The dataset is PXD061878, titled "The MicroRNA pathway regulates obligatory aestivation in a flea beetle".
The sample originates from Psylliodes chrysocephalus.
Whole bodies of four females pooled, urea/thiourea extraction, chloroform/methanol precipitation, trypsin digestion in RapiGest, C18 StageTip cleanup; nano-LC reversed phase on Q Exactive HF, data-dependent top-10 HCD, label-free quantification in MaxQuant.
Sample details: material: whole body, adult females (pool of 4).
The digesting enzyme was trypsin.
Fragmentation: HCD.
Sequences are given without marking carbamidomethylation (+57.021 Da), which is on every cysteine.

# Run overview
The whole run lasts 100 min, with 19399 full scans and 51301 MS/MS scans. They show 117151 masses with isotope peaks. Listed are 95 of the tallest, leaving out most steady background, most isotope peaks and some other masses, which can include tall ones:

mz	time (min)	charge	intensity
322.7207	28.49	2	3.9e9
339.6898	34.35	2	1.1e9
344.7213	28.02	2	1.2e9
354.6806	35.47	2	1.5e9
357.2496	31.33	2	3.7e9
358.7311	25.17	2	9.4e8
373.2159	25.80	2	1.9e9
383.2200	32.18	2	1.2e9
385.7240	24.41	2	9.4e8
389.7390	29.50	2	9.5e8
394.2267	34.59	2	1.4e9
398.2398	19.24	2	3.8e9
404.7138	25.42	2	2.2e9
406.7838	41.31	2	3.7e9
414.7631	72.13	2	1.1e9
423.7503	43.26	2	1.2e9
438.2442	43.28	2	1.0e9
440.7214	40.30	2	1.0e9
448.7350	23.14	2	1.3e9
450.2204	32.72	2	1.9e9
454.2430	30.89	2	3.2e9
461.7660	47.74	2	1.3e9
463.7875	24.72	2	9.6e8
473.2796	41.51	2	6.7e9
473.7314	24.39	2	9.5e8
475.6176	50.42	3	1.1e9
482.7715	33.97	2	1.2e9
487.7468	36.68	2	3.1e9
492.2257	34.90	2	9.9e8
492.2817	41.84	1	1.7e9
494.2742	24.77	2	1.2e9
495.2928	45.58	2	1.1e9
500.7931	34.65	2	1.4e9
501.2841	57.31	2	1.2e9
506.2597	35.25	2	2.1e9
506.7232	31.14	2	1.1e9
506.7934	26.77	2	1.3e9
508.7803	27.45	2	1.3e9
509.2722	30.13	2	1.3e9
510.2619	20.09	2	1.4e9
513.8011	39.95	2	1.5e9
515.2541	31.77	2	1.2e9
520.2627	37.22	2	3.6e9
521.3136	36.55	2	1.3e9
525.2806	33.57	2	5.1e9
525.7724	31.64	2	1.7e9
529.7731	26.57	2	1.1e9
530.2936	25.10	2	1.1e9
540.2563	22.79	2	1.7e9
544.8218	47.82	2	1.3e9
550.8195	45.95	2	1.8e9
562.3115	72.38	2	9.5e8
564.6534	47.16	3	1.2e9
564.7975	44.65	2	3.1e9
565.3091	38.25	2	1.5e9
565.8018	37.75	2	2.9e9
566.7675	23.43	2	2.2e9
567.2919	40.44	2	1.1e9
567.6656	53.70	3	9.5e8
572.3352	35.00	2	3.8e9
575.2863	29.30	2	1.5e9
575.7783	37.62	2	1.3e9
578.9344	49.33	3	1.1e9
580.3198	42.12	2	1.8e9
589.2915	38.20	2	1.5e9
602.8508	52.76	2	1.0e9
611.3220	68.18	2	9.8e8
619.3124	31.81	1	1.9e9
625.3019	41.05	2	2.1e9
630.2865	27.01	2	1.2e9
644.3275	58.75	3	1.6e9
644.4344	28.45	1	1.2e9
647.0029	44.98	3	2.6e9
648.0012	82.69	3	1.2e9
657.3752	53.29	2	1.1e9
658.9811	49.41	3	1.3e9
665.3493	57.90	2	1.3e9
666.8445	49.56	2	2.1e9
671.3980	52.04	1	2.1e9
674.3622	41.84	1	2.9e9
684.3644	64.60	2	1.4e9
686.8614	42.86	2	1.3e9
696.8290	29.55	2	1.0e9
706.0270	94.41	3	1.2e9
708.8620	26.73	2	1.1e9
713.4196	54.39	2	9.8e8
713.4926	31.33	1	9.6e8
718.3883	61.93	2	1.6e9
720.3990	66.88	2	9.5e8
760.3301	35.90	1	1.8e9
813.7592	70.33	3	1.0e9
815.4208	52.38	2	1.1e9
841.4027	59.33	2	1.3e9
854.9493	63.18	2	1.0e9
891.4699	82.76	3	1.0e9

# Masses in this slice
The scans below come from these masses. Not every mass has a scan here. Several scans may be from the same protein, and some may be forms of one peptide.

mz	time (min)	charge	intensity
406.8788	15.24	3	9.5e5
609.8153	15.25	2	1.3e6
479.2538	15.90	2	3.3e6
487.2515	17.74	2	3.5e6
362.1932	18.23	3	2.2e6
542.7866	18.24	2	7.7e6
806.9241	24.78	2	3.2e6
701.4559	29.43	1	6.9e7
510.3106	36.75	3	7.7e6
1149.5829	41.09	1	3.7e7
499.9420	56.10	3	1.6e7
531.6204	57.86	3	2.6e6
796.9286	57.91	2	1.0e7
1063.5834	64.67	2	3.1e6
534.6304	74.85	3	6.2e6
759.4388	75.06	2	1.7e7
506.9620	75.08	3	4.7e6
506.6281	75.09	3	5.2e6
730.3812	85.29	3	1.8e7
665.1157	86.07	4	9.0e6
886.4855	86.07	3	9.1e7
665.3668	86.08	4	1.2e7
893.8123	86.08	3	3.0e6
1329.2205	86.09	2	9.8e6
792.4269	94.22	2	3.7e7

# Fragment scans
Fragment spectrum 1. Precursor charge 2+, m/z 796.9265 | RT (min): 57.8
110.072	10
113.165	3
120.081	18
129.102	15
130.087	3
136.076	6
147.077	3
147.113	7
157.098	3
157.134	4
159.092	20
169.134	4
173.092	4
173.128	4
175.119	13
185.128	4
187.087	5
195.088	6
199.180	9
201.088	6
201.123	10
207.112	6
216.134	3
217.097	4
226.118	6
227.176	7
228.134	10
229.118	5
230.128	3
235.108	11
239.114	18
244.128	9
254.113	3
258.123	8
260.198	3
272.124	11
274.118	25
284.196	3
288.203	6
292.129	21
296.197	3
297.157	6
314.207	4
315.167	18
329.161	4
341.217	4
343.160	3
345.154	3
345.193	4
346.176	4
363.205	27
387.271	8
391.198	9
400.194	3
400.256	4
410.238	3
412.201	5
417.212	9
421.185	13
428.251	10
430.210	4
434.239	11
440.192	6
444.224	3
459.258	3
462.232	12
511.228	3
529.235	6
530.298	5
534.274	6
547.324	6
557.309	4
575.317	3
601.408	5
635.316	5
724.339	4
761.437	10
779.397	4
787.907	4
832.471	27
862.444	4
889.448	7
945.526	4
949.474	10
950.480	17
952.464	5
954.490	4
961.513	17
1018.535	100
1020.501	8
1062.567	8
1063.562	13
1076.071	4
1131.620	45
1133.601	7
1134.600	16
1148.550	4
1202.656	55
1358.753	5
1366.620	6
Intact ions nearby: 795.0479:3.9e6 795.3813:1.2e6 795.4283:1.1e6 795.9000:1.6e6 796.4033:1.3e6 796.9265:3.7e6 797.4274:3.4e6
Call: FSGVALGEACTIVIR
Certainty: confident
Fragment assignments:
- 175.119: y1
- 288.203: y2
- 387.271: y3
- 601.408: y5
- 761.437: y6
- 832.471: y7
- 961.513: y8
- 1018.535: y9
- 1131.620: y10
- 1202.656: y11
- 1358.753: y13
- 235.108: b2
- 292.129: b3
- 391.198: b4
- 462.232: b5
- 575.317: b6
- 217.097: b2-H2O
- 274.118: b3-H2O
- 444.224: b5-H2O
- 557.309: b6-H2O
- 207.112: a2
- 363.205: a4
- 434.239: a5
- 547.324: a6
- 129.102: internal-GV-CO
- 157.098: internal-GV
- 157.134: internal-AL-CO
- 173.092: internal-EA-CO
- 185.128: internal-AL
- 201.088: internal-EA
- 226.118: internal-SGV-H2O
- 228.134: internal-GVA
- 244.128: internal-SGV
- 284.196: internal-VAL
- 296.197: internal-TIV-H2O
- 314.207: internal-TIV
- 315.167: internal-SGVA
- 341.217: internal-GVAL
- 120.081: immonium F

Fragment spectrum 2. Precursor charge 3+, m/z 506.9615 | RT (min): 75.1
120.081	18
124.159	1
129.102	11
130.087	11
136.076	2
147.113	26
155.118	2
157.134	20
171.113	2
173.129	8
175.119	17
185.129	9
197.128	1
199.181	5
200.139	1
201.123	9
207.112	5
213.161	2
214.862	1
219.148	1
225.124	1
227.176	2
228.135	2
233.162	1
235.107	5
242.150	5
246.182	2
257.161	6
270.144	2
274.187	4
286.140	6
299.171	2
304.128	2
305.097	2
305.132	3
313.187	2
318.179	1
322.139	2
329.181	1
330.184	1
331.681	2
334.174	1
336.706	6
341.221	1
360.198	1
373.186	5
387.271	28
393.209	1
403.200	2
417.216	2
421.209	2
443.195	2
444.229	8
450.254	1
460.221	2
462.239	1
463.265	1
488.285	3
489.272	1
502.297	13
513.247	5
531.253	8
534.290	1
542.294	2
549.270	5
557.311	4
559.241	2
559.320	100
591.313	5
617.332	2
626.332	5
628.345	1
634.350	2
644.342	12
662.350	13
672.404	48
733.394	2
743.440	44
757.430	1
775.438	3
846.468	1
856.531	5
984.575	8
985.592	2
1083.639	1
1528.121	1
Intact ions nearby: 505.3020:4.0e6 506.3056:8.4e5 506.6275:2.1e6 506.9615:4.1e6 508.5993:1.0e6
Call: LSSFVGAIAIGDLVR as its M+1 isotope
Certainty: confident
Fragment assignments:
- 175.119: y1
- 274.187: y2
- 387.271: y3
- 502.297: y4
- 559.320: y5
- 672.404: y6
- 336.706: y6++
- 743.440: y7
- 856.531: y8
- 984.575: y10
- 201.123: b2
- 534.290: b5
- 591.313: b6
- 662.350: b7
- 775.438: b8
- 846.468: b9
- 257.161: y2-NH3
- 542.294: y5-NH3
- 270.144: b3-H2O
- 417.216: b4-H2O
- 644.342: b7-H2O
- 757.430: b8-H2O
- 173.129: a2
- 157.134: internal-AI-CO
- 171.113: internal-IG
- 185.129: internal-AI
- 207.112: internal-SF-CO
- 213.161: internal-LV
- 228.135: internal-VGA
- 235.107: internal-SF
- 242.150: internal-GAI
- 286.140: internal-IGD
- 304.128: internal-SSF-H2O
- 313.187: internal-GAIA
- 322.139: internal-SSF
- 334.174: internal-SFV
- 341.221: internal-VGAI
- 421.209: internal-SSFV
- 120.081: immonium F

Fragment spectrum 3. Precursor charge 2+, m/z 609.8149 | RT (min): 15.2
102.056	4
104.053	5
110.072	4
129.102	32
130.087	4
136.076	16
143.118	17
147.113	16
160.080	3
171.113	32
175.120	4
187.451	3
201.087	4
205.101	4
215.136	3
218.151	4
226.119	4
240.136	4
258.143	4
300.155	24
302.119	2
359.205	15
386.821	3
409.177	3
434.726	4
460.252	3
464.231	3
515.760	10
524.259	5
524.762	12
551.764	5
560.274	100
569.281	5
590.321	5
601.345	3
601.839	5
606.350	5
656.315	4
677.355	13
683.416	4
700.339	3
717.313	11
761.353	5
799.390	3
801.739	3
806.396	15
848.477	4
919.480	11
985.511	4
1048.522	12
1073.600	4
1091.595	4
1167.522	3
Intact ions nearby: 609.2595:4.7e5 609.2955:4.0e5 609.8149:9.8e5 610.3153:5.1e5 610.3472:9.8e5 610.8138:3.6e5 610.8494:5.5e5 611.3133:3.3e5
Call: VAELESAEKDK
Certainty: confident
Fragment assignments:
- 147.113: y1
- 590.321: y5
- 677.355: y6
- 806.396: y7
- 919.480: y8
- 1048.522: y9
- 524.762: y9++
- 560.274: y10++
- 171.113: b2
- 300.155: b3
- 700.339: b7
- 129.102: y1-H2O
- 130.087: y1-NH3
- 515.760: y9-H2O++
- 551.764: y10-NH3++
- 143.118: a2
- 201.087: internal-AE
- 102.056: immonium E

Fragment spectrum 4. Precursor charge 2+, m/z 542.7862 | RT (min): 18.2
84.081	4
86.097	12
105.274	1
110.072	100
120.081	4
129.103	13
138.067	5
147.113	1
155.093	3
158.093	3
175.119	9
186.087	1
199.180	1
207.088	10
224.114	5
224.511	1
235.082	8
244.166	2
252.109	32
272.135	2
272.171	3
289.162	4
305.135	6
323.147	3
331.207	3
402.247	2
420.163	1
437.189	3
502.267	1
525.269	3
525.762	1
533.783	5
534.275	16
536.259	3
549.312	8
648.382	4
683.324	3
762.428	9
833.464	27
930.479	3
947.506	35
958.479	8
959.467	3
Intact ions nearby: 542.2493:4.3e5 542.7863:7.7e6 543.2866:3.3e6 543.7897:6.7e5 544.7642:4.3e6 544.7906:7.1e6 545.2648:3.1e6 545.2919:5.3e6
Call: HNANVFINR
Certainty: confident
Fragment assignments:
- 175.119: y1
- 289.162: y2
- 402.247: y3
- 549.312: y4
- 648.382: y5
- 762.428: y6
- 833.464: y7
- 947.506: y8
- 252.109: b2
- 323.147: b3
- 437.189: b4
- 536.259: b5
- 683.324: b6
- 158.093: y1-NH3
- 272.135: y2-NH3
- 930.479: y8-NH3
- 235.082: b2-NH3
- 305.135: b3-H2O
- 420.163: b4-NH3
- 224.114: a2
- 533.783: p-H2O++
- 534.275: p-NH3++
- 186.087: internal-NA
- 86.097: immonium L/I
- 110.072: immonium H
- 120.081: immonium F

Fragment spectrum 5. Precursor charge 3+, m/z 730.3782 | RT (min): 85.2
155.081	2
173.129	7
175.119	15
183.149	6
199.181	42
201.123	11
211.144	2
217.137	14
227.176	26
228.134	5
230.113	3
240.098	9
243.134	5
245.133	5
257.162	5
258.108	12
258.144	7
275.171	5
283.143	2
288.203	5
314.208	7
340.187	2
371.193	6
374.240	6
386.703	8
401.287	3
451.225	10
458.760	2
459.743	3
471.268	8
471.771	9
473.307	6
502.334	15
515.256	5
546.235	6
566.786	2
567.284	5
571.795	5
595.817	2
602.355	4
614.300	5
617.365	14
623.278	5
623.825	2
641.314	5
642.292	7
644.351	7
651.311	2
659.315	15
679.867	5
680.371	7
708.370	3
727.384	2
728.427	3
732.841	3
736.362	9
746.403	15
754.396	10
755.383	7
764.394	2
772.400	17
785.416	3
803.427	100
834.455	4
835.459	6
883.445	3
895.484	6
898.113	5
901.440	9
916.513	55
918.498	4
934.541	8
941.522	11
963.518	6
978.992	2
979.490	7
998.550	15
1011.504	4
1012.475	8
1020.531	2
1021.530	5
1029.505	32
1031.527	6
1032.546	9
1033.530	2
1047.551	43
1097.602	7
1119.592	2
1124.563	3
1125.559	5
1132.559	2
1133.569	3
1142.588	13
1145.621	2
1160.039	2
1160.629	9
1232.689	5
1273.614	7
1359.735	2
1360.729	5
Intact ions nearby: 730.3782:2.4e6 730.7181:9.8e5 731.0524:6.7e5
Call: LGTCNLIEQIMIGEDTLLR
Certainty: fairly confident
Fragment assignments:
- 175.119: y1
- 288.203: y2
- 401.287: y3
- 502.334: y4
- 617.365: y5
- 746.403: y6
- 803.427: y7
- 916.513: y8
- 458.760: y8++
- 1047.551: y9
- 1160.629: y10
- 546.235: b5
- 659.315: b6
- 772.400: b7
- 901.440: b8
- 1029.505: b9
- 1142.588: b10
- 1273.614: b11
- 785.416: y7-H2O
- 641.314: b6-H2O
- 642.292: b6-NH3
- 754.396: b7-H2O
- 755.383: b7-NH3
- 883.445: b8-H2O
- 1011.504: b9-H2O
- 1012.475: b9-NH3
- 1124.563: b10-H2O
- 1125.559: b10-NH3
- 199.181: internal-LI-CO
- 217.137: internal-IM-CO
- 227.176: internal-LI
- 228.134: internal-NL
- 230.113: internal-EQ-CO
- 240.098: internal-EQ-H2O
- 243.134: internal-IE
- 245.133: internal-IM
- 258.108: internal-EQ
- 371.193: internal-IEQ

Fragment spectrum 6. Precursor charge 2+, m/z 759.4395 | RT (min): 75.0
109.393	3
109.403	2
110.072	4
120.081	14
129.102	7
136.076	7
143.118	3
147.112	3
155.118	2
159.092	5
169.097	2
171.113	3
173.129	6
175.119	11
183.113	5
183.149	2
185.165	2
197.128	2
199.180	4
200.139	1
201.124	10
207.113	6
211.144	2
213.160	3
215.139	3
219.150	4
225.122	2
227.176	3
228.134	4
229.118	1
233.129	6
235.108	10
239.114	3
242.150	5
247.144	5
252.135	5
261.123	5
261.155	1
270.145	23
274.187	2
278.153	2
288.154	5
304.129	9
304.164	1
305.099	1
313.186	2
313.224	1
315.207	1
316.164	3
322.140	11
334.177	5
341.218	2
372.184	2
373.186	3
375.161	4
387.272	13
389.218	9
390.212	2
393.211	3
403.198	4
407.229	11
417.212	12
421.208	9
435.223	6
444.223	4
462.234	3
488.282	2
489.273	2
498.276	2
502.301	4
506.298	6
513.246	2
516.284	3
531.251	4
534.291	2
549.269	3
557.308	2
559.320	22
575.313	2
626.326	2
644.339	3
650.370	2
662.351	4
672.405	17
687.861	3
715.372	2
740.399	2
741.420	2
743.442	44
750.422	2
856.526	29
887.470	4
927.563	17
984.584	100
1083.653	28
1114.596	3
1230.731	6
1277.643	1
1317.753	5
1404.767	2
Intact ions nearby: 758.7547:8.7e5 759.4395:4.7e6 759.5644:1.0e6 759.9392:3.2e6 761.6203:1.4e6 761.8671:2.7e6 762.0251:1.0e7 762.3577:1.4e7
Call: LSSFVGAIAIGDLVR
Certainty: confident
Fragment assignments:
- 175.119: y1
- 274.187: y2
- 387.272: y3
- 502.301: y4
- 559.320: y5
- 672.405: y6
- 743.442: y7
- 856.526: y8
- 927.563: y9
- 984.584: y10
- 1083.653: y11
- 1230.731: y12
- 1317.753: y13
- 201.124: b2
- 288.154: b3
- 435.223: b4
- 534.291: b5
- 662.351: b7
- 650.370: y13-H2O++
- 183.113: b2-H2O
- 270.145: b3-H2O
- 417.212: b4-H2O
- 516.284: b5-H2O
- 644.339: b7-H2O
- 173.129: a2
- 407.229: a4
- 506.298: a5
- 143.118: internal-IG-CO
- 171.113: internal-IG
- 185.165: internal-LV-CO
- 207.113: internal-SF-CO
- 213.160: internal-LV
- 219.150: internal-FV-CO
- 228.134: internal-VGA
- 229.118: internal-DL
- 235.108: internal-SF
- 242.150: internal-GAI
- 247.144: internal-FV
- 304.129: internal-SSF-H2O
- 304.164: internal-FVG
- 313.186: internal-GAIA
- 316.164: internal-SFV-H2O
- 322.140: internal-SSF
- 334.177: internal-SFV
- 341.218: internal-VGAI
- 421.208: internal-SSFV
- 120.081: immonium F

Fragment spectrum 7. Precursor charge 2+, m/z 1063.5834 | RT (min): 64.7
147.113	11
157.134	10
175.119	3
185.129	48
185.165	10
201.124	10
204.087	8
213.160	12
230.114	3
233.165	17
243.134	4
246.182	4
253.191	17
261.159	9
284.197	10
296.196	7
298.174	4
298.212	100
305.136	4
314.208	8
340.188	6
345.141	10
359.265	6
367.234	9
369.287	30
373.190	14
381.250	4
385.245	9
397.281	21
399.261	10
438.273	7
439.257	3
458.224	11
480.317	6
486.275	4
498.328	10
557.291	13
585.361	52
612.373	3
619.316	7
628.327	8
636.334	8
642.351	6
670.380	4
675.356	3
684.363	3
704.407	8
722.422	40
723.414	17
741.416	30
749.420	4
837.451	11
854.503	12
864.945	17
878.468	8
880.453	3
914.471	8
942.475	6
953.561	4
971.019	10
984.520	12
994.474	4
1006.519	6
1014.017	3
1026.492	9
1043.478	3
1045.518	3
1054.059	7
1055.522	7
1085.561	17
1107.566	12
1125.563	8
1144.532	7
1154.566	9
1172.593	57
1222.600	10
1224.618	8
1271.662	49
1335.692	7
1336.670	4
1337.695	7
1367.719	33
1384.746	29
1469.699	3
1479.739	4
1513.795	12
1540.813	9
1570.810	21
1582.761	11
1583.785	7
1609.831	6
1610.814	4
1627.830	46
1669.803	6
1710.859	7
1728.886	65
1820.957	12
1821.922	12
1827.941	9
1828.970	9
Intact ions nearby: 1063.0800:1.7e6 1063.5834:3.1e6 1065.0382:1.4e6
Call: LALVTGGEIVSTFDHPELVK as its M+1 isotope
Certainty: confident
Fragment assignments:
- 147.113: y1
- 246.182: y2
- 359.265: y3
- 585.361: y5
- 722.422: y6
- 837.451: y7
- 984.520: y8
- 1085.561: y9
- 1172.593: y10
- 1271.662: y11
- 636.334: y11++
- 1384.746: y12
- 1513.795: y13
- 1570.810: y14
- 1627.830: y15
- 1728.886: y16
- 864.945: y16++
- 1827.941: y17
- 914.471: y17++
- 971.019: y18++
- 185.129: b2
- 298.212: b3
- 397.281: b4
- 498.328: b5
- 612.373: b7
- 741.416: b8
- 854.503: b9
- 953.561: b10
- 1540.813: b15
- 704.407: y6-H2O
- 1367.719: y12-NH3
- 684.363: y12-NH3++
- 1609.831: y15-H2O
- 1610.814: y15-NH3
- 1710.859: y16-H2O
- 480.317: b5-H2O
- 157.134: a2
- 369.287: a4
- 185.165: internal-LV-CO
- 201.124: internal-VT
- 213.160: internal-LV
- 243.134: internal-EI
- 284.197: internal-ALV
- 296.196: internal-LVT-H2O
- 314.208: internal-LVT
- 340.188: internal-PEL
- 345.141: internal-TGGE
- 385.245: internal-ALVT
- 439.257: internal-PELV

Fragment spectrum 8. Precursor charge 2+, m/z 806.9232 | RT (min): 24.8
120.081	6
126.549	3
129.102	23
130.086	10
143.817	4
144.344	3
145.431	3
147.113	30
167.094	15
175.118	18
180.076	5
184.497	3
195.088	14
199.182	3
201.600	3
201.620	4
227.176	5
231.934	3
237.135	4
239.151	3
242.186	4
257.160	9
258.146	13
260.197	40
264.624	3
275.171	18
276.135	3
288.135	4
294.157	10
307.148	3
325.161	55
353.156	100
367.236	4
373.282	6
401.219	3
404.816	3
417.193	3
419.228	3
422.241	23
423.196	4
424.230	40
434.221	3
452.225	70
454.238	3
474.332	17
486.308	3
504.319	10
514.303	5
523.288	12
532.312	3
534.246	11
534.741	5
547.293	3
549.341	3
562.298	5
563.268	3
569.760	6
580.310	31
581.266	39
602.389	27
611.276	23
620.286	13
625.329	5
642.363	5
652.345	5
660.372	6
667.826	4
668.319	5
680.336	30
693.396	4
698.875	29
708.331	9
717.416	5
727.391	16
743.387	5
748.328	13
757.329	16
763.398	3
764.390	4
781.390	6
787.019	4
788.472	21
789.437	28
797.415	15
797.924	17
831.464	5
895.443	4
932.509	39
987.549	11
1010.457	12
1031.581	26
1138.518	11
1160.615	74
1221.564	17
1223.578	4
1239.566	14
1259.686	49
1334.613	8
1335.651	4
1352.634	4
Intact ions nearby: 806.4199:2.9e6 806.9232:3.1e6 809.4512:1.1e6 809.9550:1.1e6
Call: SAGHVEVTNDGATILK as its M+1 isotope
Certainty: confident
Fragment assignments:
- 147.113: y1
- 260.197: y2
- 373.282: y3
- 474.332: y4
- 602.389: y6
- 717.416: y7
- 831.464: y8
- 932.509: y9
- 1031.581: y10
- 1160.615: y11
- 1259.686: y12
- 698.875: y13++
- 727.391: y14++
- 353.156: b4
- 452.225: b5
- 581.266: b6
- 680.336: b7
- 781.390: b8
- 895.443: b9
- 1010.457: b10
- 534.246: b11++
- 1138.518: b12
- 569.760: b12++
- 1239.566: b13
- 620.286: b13++
- 1352.634: b14
- 129.102: y1-H2O
- 130.086: y1-NH3
- 242.186: y2-H2O
- 434.221: b5-H2O
- 563.268: b6-H2O
- 1221.564: b13-H2O
- 611.276: b13-H2O++
- 1334.613: b14-H2O
- 667.826: b14-H2O++
- 668.319: b14-NH3++
- 325.161: a4
- 424.230: a5
- 652.345: a7
- 797.415: p-H2O++
- 167.094: internal-GH-CO
- 195.088: internal-GH
- 199.182: internal-IL-CO
- 227.176: internal-IL
- 237.135: internal-HV
- 294.157: internal-GHV

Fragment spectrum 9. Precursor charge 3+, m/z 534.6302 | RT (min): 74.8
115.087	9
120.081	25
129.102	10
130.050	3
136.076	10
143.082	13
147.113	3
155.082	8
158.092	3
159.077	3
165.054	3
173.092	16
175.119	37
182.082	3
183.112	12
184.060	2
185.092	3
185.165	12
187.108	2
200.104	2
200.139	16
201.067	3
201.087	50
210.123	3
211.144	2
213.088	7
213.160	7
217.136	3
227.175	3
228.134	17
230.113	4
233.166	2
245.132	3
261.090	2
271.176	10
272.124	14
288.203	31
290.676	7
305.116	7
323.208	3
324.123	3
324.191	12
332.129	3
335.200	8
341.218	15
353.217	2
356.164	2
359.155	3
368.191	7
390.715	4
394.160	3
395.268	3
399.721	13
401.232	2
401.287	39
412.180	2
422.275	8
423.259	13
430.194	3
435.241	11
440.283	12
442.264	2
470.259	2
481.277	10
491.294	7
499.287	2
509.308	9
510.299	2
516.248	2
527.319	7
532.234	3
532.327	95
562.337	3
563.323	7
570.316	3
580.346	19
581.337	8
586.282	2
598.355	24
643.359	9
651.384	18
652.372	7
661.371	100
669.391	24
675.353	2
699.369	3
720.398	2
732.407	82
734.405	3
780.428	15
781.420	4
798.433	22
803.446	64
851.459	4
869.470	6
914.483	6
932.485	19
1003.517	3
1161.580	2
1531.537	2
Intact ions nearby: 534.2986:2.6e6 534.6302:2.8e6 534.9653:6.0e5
Call: QVLVSAAEAAEMILR as its M+1 isotope
Certainty: confident
Fragment assignments:
- 175.119: y1
- 288.203: y2
- 401.287: y3
- 532.327: y4
- 661.371: y5
- 732.407: y6
- 803.446: y7
- 932.485: y8
- 1003.517: y9
- 1161.580: y11
- 228.134: b2
- 341.218: b3
- 440.283: b4
- 527.319: b5
- 598.355: b6
- 669.391: b7
- 798.433: b8
- 869.470: b9
- 158.092: y1-NH3
- 271.176: y2-NH3
- 643.359: y5-H2O
- 914.483: y8-H2O
- 210.123: b2-H2O
- 323.208: b3-H2O
- 324.191: b3-NH3
- 422.275: b4-H2O
- 423.259: b4-NH3
- 509.308: b5-H2O
- 580.346: b6-H2O
- 651.384: b7-H2O
- 652.372: b7-NH3
- 780.428: b8-H2O
- 851.459: b9-H2O
- 200.139: a2
- 115.087: internal-AA-CO
- 143.082: internal-AA
- 159.077: internal-SA
- 173.092: internal-AE-CO
- 185.165: internal-VL-CO
- 187.108: internal-VS
- 201.087: internal-AE
- 213.160: internal-VL
- 217.136: internal-MI-CO
- 227.175: internal-IL
- 230.113: internal-SAA
- 245.132: internal-MI
- 261.090: internal-EM
- 272.124: internal-AAE
- 332.129: internal-AEM
- 359.155: internal-SAAE

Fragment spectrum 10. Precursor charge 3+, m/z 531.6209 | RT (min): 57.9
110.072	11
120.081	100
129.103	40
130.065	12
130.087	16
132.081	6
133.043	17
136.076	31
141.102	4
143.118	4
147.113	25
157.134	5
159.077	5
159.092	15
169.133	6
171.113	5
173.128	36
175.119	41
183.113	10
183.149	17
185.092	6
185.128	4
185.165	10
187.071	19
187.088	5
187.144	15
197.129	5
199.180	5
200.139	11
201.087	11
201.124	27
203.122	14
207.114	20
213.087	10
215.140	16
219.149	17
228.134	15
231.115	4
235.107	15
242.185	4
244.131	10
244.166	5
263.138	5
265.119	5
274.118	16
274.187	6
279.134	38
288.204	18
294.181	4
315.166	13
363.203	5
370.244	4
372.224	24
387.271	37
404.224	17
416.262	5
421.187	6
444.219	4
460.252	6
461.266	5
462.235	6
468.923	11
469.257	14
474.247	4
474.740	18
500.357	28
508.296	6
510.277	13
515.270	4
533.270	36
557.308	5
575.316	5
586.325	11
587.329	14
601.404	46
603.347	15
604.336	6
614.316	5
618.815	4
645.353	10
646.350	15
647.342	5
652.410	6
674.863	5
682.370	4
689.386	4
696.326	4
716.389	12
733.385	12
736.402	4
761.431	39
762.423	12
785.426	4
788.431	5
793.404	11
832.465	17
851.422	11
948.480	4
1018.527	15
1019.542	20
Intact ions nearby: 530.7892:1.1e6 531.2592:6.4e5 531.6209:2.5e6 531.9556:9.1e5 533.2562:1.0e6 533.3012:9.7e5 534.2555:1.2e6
The same neutral mass as scan 1, at another charge and at about the same time. Shared peaks include that scan's b6, y1, y2, y3, y5, y6, y7 and y9.
Call: FSGVALGEACTIVIR
Certainty: confident
Fragment assignments:
- 175.119: y1
- 288.204: y2
- 387.271: y3
- 500.357: y4
- 601.404: y5
- 761.431: y6
- 832.465: y7
- 1018.527: y9
- 235.107: b2
- 462.235: b5
- 575.316: b6
- 370.244: y3-NH3
- 274.118: b3-H2O
- 444.219: b5-H2O
- 557.308: b6-H2O
- 207.114: a2
- 228.134: internal-GVA
- 244.131: internal-SGV
- 315.166: internal-SGVA
- 120.081: immonium F
- 133.043: immonium C(cam)

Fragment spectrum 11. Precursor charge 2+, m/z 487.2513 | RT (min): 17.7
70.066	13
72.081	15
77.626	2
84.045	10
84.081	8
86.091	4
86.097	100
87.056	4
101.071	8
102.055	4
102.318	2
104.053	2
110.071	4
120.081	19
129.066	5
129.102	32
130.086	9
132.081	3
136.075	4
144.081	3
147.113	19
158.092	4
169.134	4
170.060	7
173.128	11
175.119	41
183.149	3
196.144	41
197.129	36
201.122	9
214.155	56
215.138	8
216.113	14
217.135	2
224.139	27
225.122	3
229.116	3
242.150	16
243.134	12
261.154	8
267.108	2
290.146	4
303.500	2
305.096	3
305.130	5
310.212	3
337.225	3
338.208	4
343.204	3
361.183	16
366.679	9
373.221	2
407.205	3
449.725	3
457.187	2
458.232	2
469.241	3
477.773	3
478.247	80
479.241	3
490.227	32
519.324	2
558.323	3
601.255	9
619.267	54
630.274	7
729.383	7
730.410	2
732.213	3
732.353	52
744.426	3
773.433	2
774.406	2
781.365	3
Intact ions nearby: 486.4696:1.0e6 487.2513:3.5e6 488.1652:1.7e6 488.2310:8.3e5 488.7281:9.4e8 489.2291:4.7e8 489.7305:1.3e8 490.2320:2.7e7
Call: QIIEEADR
Certainty: confident
Fragment assignments:
- 175.119: y1
- 290.146: y2
- 361.183: y3
- 490.227: y4
- 619.267: y5
- 732.353: y6
- 366.679: y6++
- 242.150: b2
- 158.092: y1-NH3
- 601.255: y5-H2O
- 224.139: b2-H2O
- 225.122: b2-NH3
- 337.225: b3-H2O
- 338.208: b3-NH3
- 781.365: b7-H2O
- 101.071: a1
- 214.155: a2
- 478.247: p-H2O++
- 215.138: internal-IE-CO
- 243.134: internal-IE
- 84.045: immonium E-H2O
- 86.097: immonium L/I
- 102.055: immonium E

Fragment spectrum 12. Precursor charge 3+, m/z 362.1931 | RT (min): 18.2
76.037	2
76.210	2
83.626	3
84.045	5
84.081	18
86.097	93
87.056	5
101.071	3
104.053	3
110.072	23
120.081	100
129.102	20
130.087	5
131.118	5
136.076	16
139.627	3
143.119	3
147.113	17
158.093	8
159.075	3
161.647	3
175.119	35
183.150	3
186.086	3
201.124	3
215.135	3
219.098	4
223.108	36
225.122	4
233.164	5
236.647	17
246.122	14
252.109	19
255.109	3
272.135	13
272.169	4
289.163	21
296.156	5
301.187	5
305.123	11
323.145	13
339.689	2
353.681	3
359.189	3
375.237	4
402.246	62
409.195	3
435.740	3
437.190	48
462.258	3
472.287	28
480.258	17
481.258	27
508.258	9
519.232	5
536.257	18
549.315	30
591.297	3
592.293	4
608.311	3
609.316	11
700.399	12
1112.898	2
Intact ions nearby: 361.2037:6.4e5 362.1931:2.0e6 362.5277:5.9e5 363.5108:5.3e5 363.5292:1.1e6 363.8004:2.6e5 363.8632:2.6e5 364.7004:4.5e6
Same neutral mass as scan 4, at another charge and at about the same time. The peaks in common include scan 4's b2, b3, b4, b5, y1, y2, y3 and y4.
Call: HNANVFINR
Certainty: confident
Fragment assignments:
- 175.119: y1
- 289.163: y2
- 402.246: y3
- 549.315: y4
- 252.109: b2
- 323.145: b3
- 437.190: b4
- 219.098: b4++
- 536.257: b5
- 158.093: y1-NH3
- 272.135: y2-NH3
- 519.232: b5-NH3
- 409.195: a4
- 186.086: internal-NA
- 86.097: immonium L/I
- 87.056: immonium N
- 110.072: immonium H
- 120.081: immonium F

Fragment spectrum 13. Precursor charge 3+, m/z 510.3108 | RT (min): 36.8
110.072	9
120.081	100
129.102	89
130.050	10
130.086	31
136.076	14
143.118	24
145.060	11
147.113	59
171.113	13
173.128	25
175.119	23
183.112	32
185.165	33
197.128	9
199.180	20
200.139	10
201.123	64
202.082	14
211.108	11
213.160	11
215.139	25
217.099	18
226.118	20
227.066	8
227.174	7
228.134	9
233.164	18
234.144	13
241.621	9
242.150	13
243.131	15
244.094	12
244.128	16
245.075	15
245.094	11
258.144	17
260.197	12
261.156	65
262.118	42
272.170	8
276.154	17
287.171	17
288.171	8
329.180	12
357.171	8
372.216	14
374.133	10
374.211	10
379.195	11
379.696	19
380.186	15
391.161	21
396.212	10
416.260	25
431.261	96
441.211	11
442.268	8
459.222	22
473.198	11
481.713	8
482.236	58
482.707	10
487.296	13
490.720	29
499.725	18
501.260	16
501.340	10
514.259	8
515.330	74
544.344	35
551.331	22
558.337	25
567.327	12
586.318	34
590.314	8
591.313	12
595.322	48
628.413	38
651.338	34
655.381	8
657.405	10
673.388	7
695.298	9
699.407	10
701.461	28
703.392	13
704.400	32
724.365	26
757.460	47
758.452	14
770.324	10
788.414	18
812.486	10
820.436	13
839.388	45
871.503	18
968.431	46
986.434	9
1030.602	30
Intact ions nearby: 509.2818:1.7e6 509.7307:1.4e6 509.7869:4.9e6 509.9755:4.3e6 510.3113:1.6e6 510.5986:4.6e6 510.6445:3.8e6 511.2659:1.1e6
Call: LKGSAELQSIQLIK as its M+1 isotope
Certainty: fairly confident
Fragment assignments:
- 147.113: y1
- 260.197: y2
- 501.340: y4
- 701.461: y6
- 586.318: b6
- 699.407: b7
- 129.102: y1-H2O
- 130.086: y1-NH3
- 812.486: y7-NH3

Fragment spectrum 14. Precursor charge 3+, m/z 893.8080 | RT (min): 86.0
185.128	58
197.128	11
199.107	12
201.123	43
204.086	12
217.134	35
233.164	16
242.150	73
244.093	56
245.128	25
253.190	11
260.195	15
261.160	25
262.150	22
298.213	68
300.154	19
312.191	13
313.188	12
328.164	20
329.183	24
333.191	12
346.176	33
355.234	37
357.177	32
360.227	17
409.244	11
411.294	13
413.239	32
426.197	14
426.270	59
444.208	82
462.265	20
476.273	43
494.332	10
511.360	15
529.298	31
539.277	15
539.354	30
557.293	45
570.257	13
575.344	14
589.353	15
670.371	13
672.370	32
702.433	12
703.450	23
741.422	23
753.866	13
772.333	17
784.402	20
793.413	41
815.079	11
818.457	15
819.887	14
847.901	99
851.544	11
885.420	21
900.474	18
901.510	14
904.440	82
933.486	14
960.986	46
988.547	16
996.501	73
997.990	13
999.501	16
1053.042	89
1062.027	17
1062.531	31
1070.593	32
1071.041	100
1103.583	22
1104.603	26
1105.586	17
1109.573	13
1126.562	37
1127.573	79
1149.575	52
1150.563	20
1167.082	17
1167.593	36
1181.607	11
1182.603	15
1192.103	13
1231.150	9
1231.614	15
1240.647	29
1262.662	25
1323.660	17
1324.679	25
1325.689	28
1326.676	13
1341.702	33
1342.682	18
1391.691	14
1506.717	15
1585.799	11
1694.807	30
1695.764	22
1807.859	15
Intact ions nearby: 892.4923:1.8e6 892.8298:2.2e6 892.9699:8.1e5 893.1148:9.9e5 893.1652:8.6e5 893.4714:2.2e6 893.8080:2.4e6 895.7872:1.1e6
Call: no peptide assigned

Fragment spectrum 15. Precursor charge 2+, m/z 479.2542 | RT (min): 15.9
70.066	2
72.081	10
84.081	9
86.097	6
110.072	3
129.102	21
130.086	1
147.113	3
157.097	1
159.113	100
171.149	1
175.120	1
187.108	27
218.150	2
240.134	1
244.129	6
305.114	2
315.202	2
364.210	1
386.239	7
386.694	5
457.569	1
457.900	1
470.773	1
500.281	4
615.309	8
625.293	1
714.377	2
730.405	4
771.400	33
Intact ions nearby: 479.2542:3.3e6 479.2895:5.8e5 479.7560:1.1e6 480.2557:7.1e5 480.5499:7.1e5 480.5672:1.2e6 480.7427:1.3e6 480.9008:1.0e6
Call: SVGVDNPAAK
Certainty: confident
Fragment assignments:
- 147.113: y1
- 218.150: y2
- 386.239: y4
- 500.281: y5
- 615.309: y6
- 714.377: y7
- 771.400: y8
- 187.108: b2
- 244.129: b3
- 129.102: y1-H2O
- 130.086: y1-NH3
- 159.113: a2
- 157.097: internal-VG
- 240.134: internal-PAA
- 70.066: immonium P
- 72.081: immonium V
- 84.081: immonium K-NH3

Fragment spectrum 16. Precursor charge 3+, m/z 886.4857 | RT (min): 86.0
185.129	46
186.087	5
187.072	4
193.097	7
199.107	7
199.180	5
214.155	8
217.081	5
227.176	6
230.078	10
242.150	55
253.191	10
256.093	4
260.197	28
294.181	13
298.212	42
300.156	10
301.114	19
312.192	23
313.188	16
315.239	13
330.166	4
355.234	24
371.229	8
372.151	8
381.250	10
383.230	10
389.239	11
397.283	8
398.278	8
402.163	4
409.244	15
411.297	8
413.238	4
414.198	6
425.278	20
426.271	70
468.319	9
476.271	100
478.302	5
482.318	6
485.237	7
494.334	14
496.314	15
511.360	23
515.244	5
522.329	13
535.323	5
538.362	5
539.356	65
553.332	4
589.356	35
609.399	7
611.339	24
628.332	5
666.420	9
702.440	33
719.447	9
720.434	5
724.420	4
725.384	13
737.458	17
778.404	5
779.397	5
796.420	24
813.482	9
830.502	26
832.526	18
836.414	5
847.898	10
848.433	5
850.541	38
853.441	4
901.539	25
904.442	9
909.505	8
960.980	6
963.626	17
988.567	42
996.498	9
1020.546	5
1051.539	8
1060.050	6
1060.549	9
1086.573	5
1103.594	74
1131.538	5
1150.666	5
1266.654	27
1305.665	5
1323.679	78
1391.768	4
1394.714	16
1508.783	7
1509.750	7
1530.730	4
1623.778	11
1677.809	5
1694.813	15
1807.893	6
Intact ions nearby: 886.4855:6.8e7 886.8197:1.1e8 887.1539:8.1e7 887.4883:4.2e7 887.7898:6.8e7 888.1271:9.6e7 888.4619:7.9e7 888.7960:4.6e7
Call: ALLQLPTIIADNAGYDSAQLISELK
Certainty: confident
Fragment assignments:
- 260.197: y2
- 389.239: y3
- 476.271: y4
- 589.356: y5
- 702.440: y6
- 830.502: y7
- 901.539: y8
- 988.567: y9
- 1103.594: y10
- 1266.654: y11
- 1323.679: y12
- 1394.714: y13
- 1623.778: y15
- 1694.813: y16
- 1807.893: y17
- 1060.050: y20++
- 185.129: b2
- 298.212: b3
- 426.271: b4
- 539.356: b5
- 737.458: b7
- 850.541: b8
- 963.626: b9
- 371.229: y3-H2O
- 1086.573: y10-NH3
- 1305.665: y12-H2O
- 1677.809: y16-NH3
- 1051.539: y20-NH3++
- 409.244: b4-NH3
- 522.329: b5-NH3
- 719.447: b7-H2O
- 720.434: b7-NH3
- 832.526: b8-H2O
- 398.278: a4
- 511.360: a5
- 186.087: internal-NA
- 187.072: internal-AD
- 199.107: internal-PT
- 199.180: internal-LL-CO
- 214.155: internal-LQ-CO
- 217.081: internal-SE
- 227.176: internal-LL
- 230.078: internal-DN
- 242.150: internal-LQ
- 294.181: internal-LPT-H2O
- 300.156: internal-IAD
- 301.114: internal-ADN
- 312.192: internal-LPT
- 313.188: internal-AQL
- 330.166: internal-ISE
- 355.234: internal-LLQ
- 372.151: internal-ADNA
- 402.163: internal-DSAQ
- 413.238: internal-IIAD
- 414.198: internal-IADN
- 425.278: internal-LPTI
- 468.319: internal-LLQL
- 496.314: internal-PTIIA
- 611.339: internal-PTIIAD
- 1060.549: y20++ isotope

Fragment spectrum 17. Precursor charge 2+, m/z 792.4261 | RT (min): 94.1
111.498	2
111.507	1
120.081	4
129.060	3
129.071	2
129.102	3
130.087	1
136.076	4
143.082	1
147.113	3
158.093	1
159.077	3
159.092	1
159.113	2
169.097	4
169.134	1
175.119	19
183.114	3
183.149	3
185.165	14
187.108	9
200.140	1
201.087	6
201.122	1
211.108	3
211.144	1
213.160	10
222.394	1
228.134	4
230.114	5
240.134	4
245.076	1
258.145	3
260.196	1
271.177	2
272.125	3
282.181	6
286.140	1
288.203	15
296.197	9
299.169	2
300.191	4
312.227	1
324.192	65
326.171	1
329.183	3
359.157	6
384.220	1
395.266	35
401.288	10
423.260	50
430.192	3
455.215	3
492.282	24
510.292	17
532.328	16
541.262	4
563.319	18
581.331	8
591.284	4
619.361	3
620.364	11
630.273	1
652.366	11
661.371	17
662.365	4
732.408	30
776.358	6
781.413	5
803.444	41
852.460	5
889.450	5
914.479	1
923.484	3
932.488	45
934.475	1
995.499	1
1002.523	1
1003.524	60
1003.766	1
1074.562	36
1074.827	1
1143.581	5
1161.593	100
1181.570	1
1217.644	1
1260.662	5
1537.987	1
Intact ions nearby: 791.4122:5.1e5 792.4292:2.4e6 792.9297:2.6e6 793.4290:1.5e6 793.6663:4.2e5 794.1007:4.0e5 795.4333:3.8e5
Call: (pyro)-QVLVSAAEAAEMILR
Certainty: confident
Fragment assignments:
- 175.119: y1
- 288.203: y2
- 401.288: y3
- 532.328: y4
- 661.371: y5
- 732.408: y6
- 803.444: y7
- 932.488: y8
- 1003.524: y9
- 1074.562: y10
- 1161.593: y11
- 1260.662: y12
- 211.108: b2
- 324.192: b3
- 423.260: b4
- 510.292: b5
- 581.331: b6
- 652.366: b7
- 781.413: b8
- 923.484: b10
- 158.093: y1-NH3
- 271.177: y2-NH3
- 914.479: y8-H2O
- 1143.581: y11-H2O
- 492.282: b5-H2O
- 563.319: b6-H2O
- 183.114: a2
- 296.197: a3
- 395.266: a4
- 143.082: internal-AA
- 159.077: internal-SA
- 159.113: internal-VS-CO
- 169.097: internal-VS-H2O
- 185.165: internal-VL-CO
- 187.108: internal-VS
- 201.087: internal-AE
- 213.160: internal-VL
- 230.114: internal-SAA
- 240.134: internal-VSA-H2O
- 258.145: internal-VSA
- 272.125: internal-AAE
- 282.181: internal-LVS-H2O
- 300.191: internal-LVS
- 312.227: internal-VLV
- 329.183: internal-VSAA
- 359.157: internal-SAAE

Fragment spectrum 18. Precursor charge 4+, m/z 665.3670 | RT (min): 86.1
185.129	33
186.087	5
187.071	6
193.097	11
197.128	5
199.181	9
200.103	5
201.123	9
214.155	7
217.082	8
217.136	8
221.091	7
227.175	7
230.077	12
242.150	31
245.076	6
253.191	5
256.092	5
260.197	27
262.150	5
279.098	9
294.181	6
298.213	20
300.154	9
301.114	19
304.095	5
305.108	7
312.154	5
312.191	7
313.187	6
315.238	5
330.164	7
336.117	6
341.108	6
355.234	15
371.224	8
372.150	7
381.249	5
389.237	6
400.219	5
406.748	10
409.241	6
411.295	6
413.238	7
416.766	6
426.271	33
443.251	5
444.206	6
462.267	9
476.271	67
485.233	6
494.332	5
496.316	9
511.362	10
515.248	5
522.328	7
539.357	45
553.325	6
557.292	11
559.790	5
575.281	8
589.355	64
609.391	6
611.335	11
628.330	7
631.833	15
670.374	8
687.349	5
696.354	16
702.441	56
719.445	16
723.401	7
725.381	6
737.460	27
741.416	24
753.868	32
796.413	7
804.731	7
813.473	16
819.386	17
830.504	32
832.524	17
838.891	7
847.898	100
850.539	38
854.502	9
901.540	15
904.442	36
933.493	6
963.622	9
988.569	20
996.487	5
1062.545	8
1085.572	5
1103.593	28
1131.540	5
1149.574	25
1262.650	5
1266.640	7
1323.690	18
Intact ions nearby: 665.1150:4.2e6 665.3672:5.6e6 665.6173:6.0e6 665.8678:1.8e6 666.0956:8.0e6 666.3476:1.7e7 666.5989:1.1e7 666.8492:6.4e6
Call: ALLQLPTIIADNAGYDSAQLISELK as its M+1 isotope
Certainty: confident
Fragment assignments:
- 260.197: y2
- 389.237: y3
- 476.271: y4
- 589.355: y5
- 702.441: y6
- 830.504: y7
- 901.540: y8
- 988.569: y9
- 1103.593: y10
- 1323.690: y12
- 185.129: b2
- 298.213: b3
- 426.271: b4
- 539.357: b5
- 737.460: b7
- 850.539: b8
- 963.622: b9
- 371.224: y3-H2O
- 813.473: y7-NH3
- 406.748: y7-H2O++
- 1085.572: y10-H2O
- 409.241: b4-NH3
- 522.328: b5-NH3
- 719.445: b7-H2O
- 832.524: b8-H2O
- 511.362: a5
- 186.087: internal-NA
- 187.071: internal-AD
- 193.097: internal-GY-CO
- 199.181: internal-LL-CO
- 200.103: internal-AQ
- 201.123: internal-IS
- 214.155: internal-LQ-CO
- 217.082: internal-SE
- 221.091: internal-GY
- 227.175: internal-LL
- 230.077: internal-DN
- 242.150: internal-LQ
- 279.098: internal-YD
- 294.181: internal-LPT-H2O
- 300.154: internal-IAD
- 301.114: internal-ADN
- 312.154: internal-ISE-H2O
- 312.191: internal-LPT
- 313.187: internal-AQL
- 330.164: internal-ISE
- 336.117: internal-GYD
- 355.234: internal-LLQ
- 372.150: internal-ADNA
- 400.219: internal-SAQL
- 413.238: internal-IIAD
- 443.251: internal-LISE
- 496.316: internal-PTIIA

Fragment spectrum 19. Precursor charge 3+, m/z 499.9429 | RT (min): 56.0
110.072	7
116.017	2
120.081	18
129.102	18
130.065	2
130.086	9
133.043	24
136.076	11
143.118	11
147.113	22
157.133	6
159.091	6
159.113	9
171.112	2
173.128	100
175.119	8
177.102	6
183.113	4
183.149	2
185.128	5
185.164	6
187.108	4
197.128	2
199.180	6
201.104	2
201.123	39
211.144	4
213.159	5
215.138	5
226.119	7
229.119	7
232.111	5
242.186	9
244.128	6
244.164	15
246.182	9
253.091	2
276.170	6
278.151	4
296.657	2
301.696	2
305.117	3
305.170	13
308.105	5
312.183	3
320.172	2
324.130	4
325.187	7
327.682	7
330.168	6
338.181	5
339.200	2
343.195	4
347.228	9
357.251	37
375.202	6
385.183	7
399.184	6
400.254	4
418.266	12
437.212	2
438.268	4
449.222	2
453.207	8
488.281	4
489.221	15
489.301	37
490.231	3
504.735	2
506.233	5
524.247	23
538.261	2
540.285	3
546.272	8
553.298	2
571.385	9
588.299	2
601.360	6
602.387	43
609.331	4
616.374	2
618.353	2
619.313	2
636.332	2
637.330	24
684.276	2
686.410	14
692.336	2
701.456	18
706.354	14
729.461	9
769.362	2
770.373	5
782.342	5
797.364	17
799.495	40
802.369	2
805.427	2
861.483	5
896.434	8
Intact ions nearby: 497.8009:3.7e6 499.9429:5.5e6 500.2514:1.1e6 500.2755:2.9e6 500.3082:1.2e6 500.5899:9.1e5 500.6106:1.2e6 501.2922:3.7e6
Call: SIHDALCVLAATVK
Certainty: confident
Fragment assignments:
- 147.113: y1
- 246.182: y2
- 347.228: y3
- 418.266: y4
- 489.301: y5
- 602.387: y6
- 301.696: y6++
- 701.456: y7
- 861.483: y8
- 201.123: b2
- 338.181: b3
- 453.207: b4
- 524.247: b5
- 637.330: b6
- 797.364: b7
- 399.184: b7++
- 896.434: b8
- 129.102: y1-H2O
- 130.086: y1-NH3
- 400.254: y4-H2O
- 183.113: b2-H2O
- 320.172: b3-H2O
- 506.233: b5-H2O
- 173.128: a2
- 769.362: a7
- 157.133: internal-AL-CO
- 185.128: internal-AL
- 185.164: internal-VL-CO
- 213.159: internal-VL
- 226.119: internal-AAT-H2O
- 244.128: internal-AAT
- 253.091: internal-HD
- 324.130: internal-HDA
- 343.195: internal-AATV
- 437.212: internal-IHDA
- 110.072: immonium H
- 133.043: immonium C(cam)

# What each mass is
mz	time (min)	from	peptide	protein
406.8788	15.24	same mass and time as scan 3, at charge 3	VAELESAEKDK	T-complex protein 1 subunit beta (A0A9P0G3Q7)
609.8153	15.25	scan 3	VAELESAEKDK	T-complex protein 1 subunit beta (A0A9P0G3Q7)
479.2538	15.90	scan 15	SVGVDNPAAK	T-complex protein 1 subunit beta (A0A9P0G3Q7)
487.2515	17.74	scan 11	QIIEEADR	T-complex protein 1 subunit beta (A0A9P0G3Q7)
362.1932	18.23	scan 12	HNANVFINR	T-complex protein 1 subunit beta (A0A9P0G3Q7)
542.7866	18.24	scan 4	HNANVFINR	T-complex protein 1 subunit beta (A0A9P0G3Q7)
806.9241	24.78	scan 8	SAGHVEVTNDGATILK as its M+1 isotope	T-complex protein 1 subunit beta (A0A9P0G3Q7)
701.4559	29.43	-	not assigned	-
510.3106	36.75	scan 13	LKGSAELQSIQLIK as its M+1 isotope	T-complex protein 1 subunit beta (A0A9P0G3Q7)
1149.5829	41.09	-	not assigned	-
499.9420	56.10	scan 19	SIHDALCVLAATVK	T-complex protein 1 subunit beta (A0A9P0G3Q7)
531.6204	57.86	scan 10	FSGVALGEACTIVIR	T-complex protein 1 subunit beta (A0A9P0G3Q7)
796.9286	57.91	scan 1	FSGVALGEACTIVIR	T-complex protein 1 subunit beta (A0A9P0G3Q7)
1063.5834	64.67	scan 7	LALVTGGEIVSTFDHPELVK as its M+1 isotope	T-complex protein 1 subunit beta (A0A9P0G3Q7)
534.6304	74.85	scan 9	QVLVSAAEAAEMILR as its M+1 isotope	T-complex protein 1 subunit beta (A0A9P0G3Q7)
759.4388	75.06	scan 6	LSSFVGAIAIGDLVR	T-complex protein 1 subunit beta (A0A9P0G3Q7)
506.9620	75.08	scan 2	LSSFVGAIAIGDLVR as its M+1 isotope	T-complex protein 1 subunit beta (A0A9P0G3Q7)
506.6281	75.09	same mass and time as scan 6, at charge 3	LSSFVGAIAIGDLVR	T-complex protein 1 subunit beta (A0A9P0G3Q7)
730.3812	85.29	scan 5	LGTCNLIEQIMIGEDTLLR	T-complex protein 1 subunit beta (A0A9P0G3Q7)
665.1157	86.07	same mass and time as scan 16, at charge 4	ALLQLPTIIADNAGYDSAQLISELK	T-complex protein 1 subunit beta (A0A9P0G3Q7)
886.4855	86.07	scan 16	ALLQLPTIIADNAGYDSAQLISELK	T-complex protein 1 subunit beta (A0A9P0G3Q7)
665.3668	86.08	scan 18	ALLQLPTIIADNAGYDSAQLISELK as its M+1 isotope	T-complex protein 1 subunit beta (A0A9P0G3Q7)
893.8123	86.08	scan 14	not assigned	-
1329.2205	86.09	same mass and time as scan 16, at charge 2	ALLQLPTIIADNAGYDSAQLISELK	T-complex protein 1 subunit beta (A0A9P0G3Q7)
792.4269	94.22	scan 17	(pyro)-QVLVSAAEAAEMILR	T-complex protein 1 subunit beta (A0A9P0G3Q7)

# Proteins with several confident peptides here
- Scans 1, 2, 3, 4, 5, 6, 7, 8, 9, 10, 11, 12, 13, 15, 16, 17, 18 and 19: 13 peptides of T-complex protein 1 subunit beta (PSYICH_LOCUS1455, A0A9P0G3Q7). These scans cover residues 24-38, 56-81, 189-202, 263-273, 284-292, 322-375, 380-401, 441-465 and 501-515 of its 534 residues.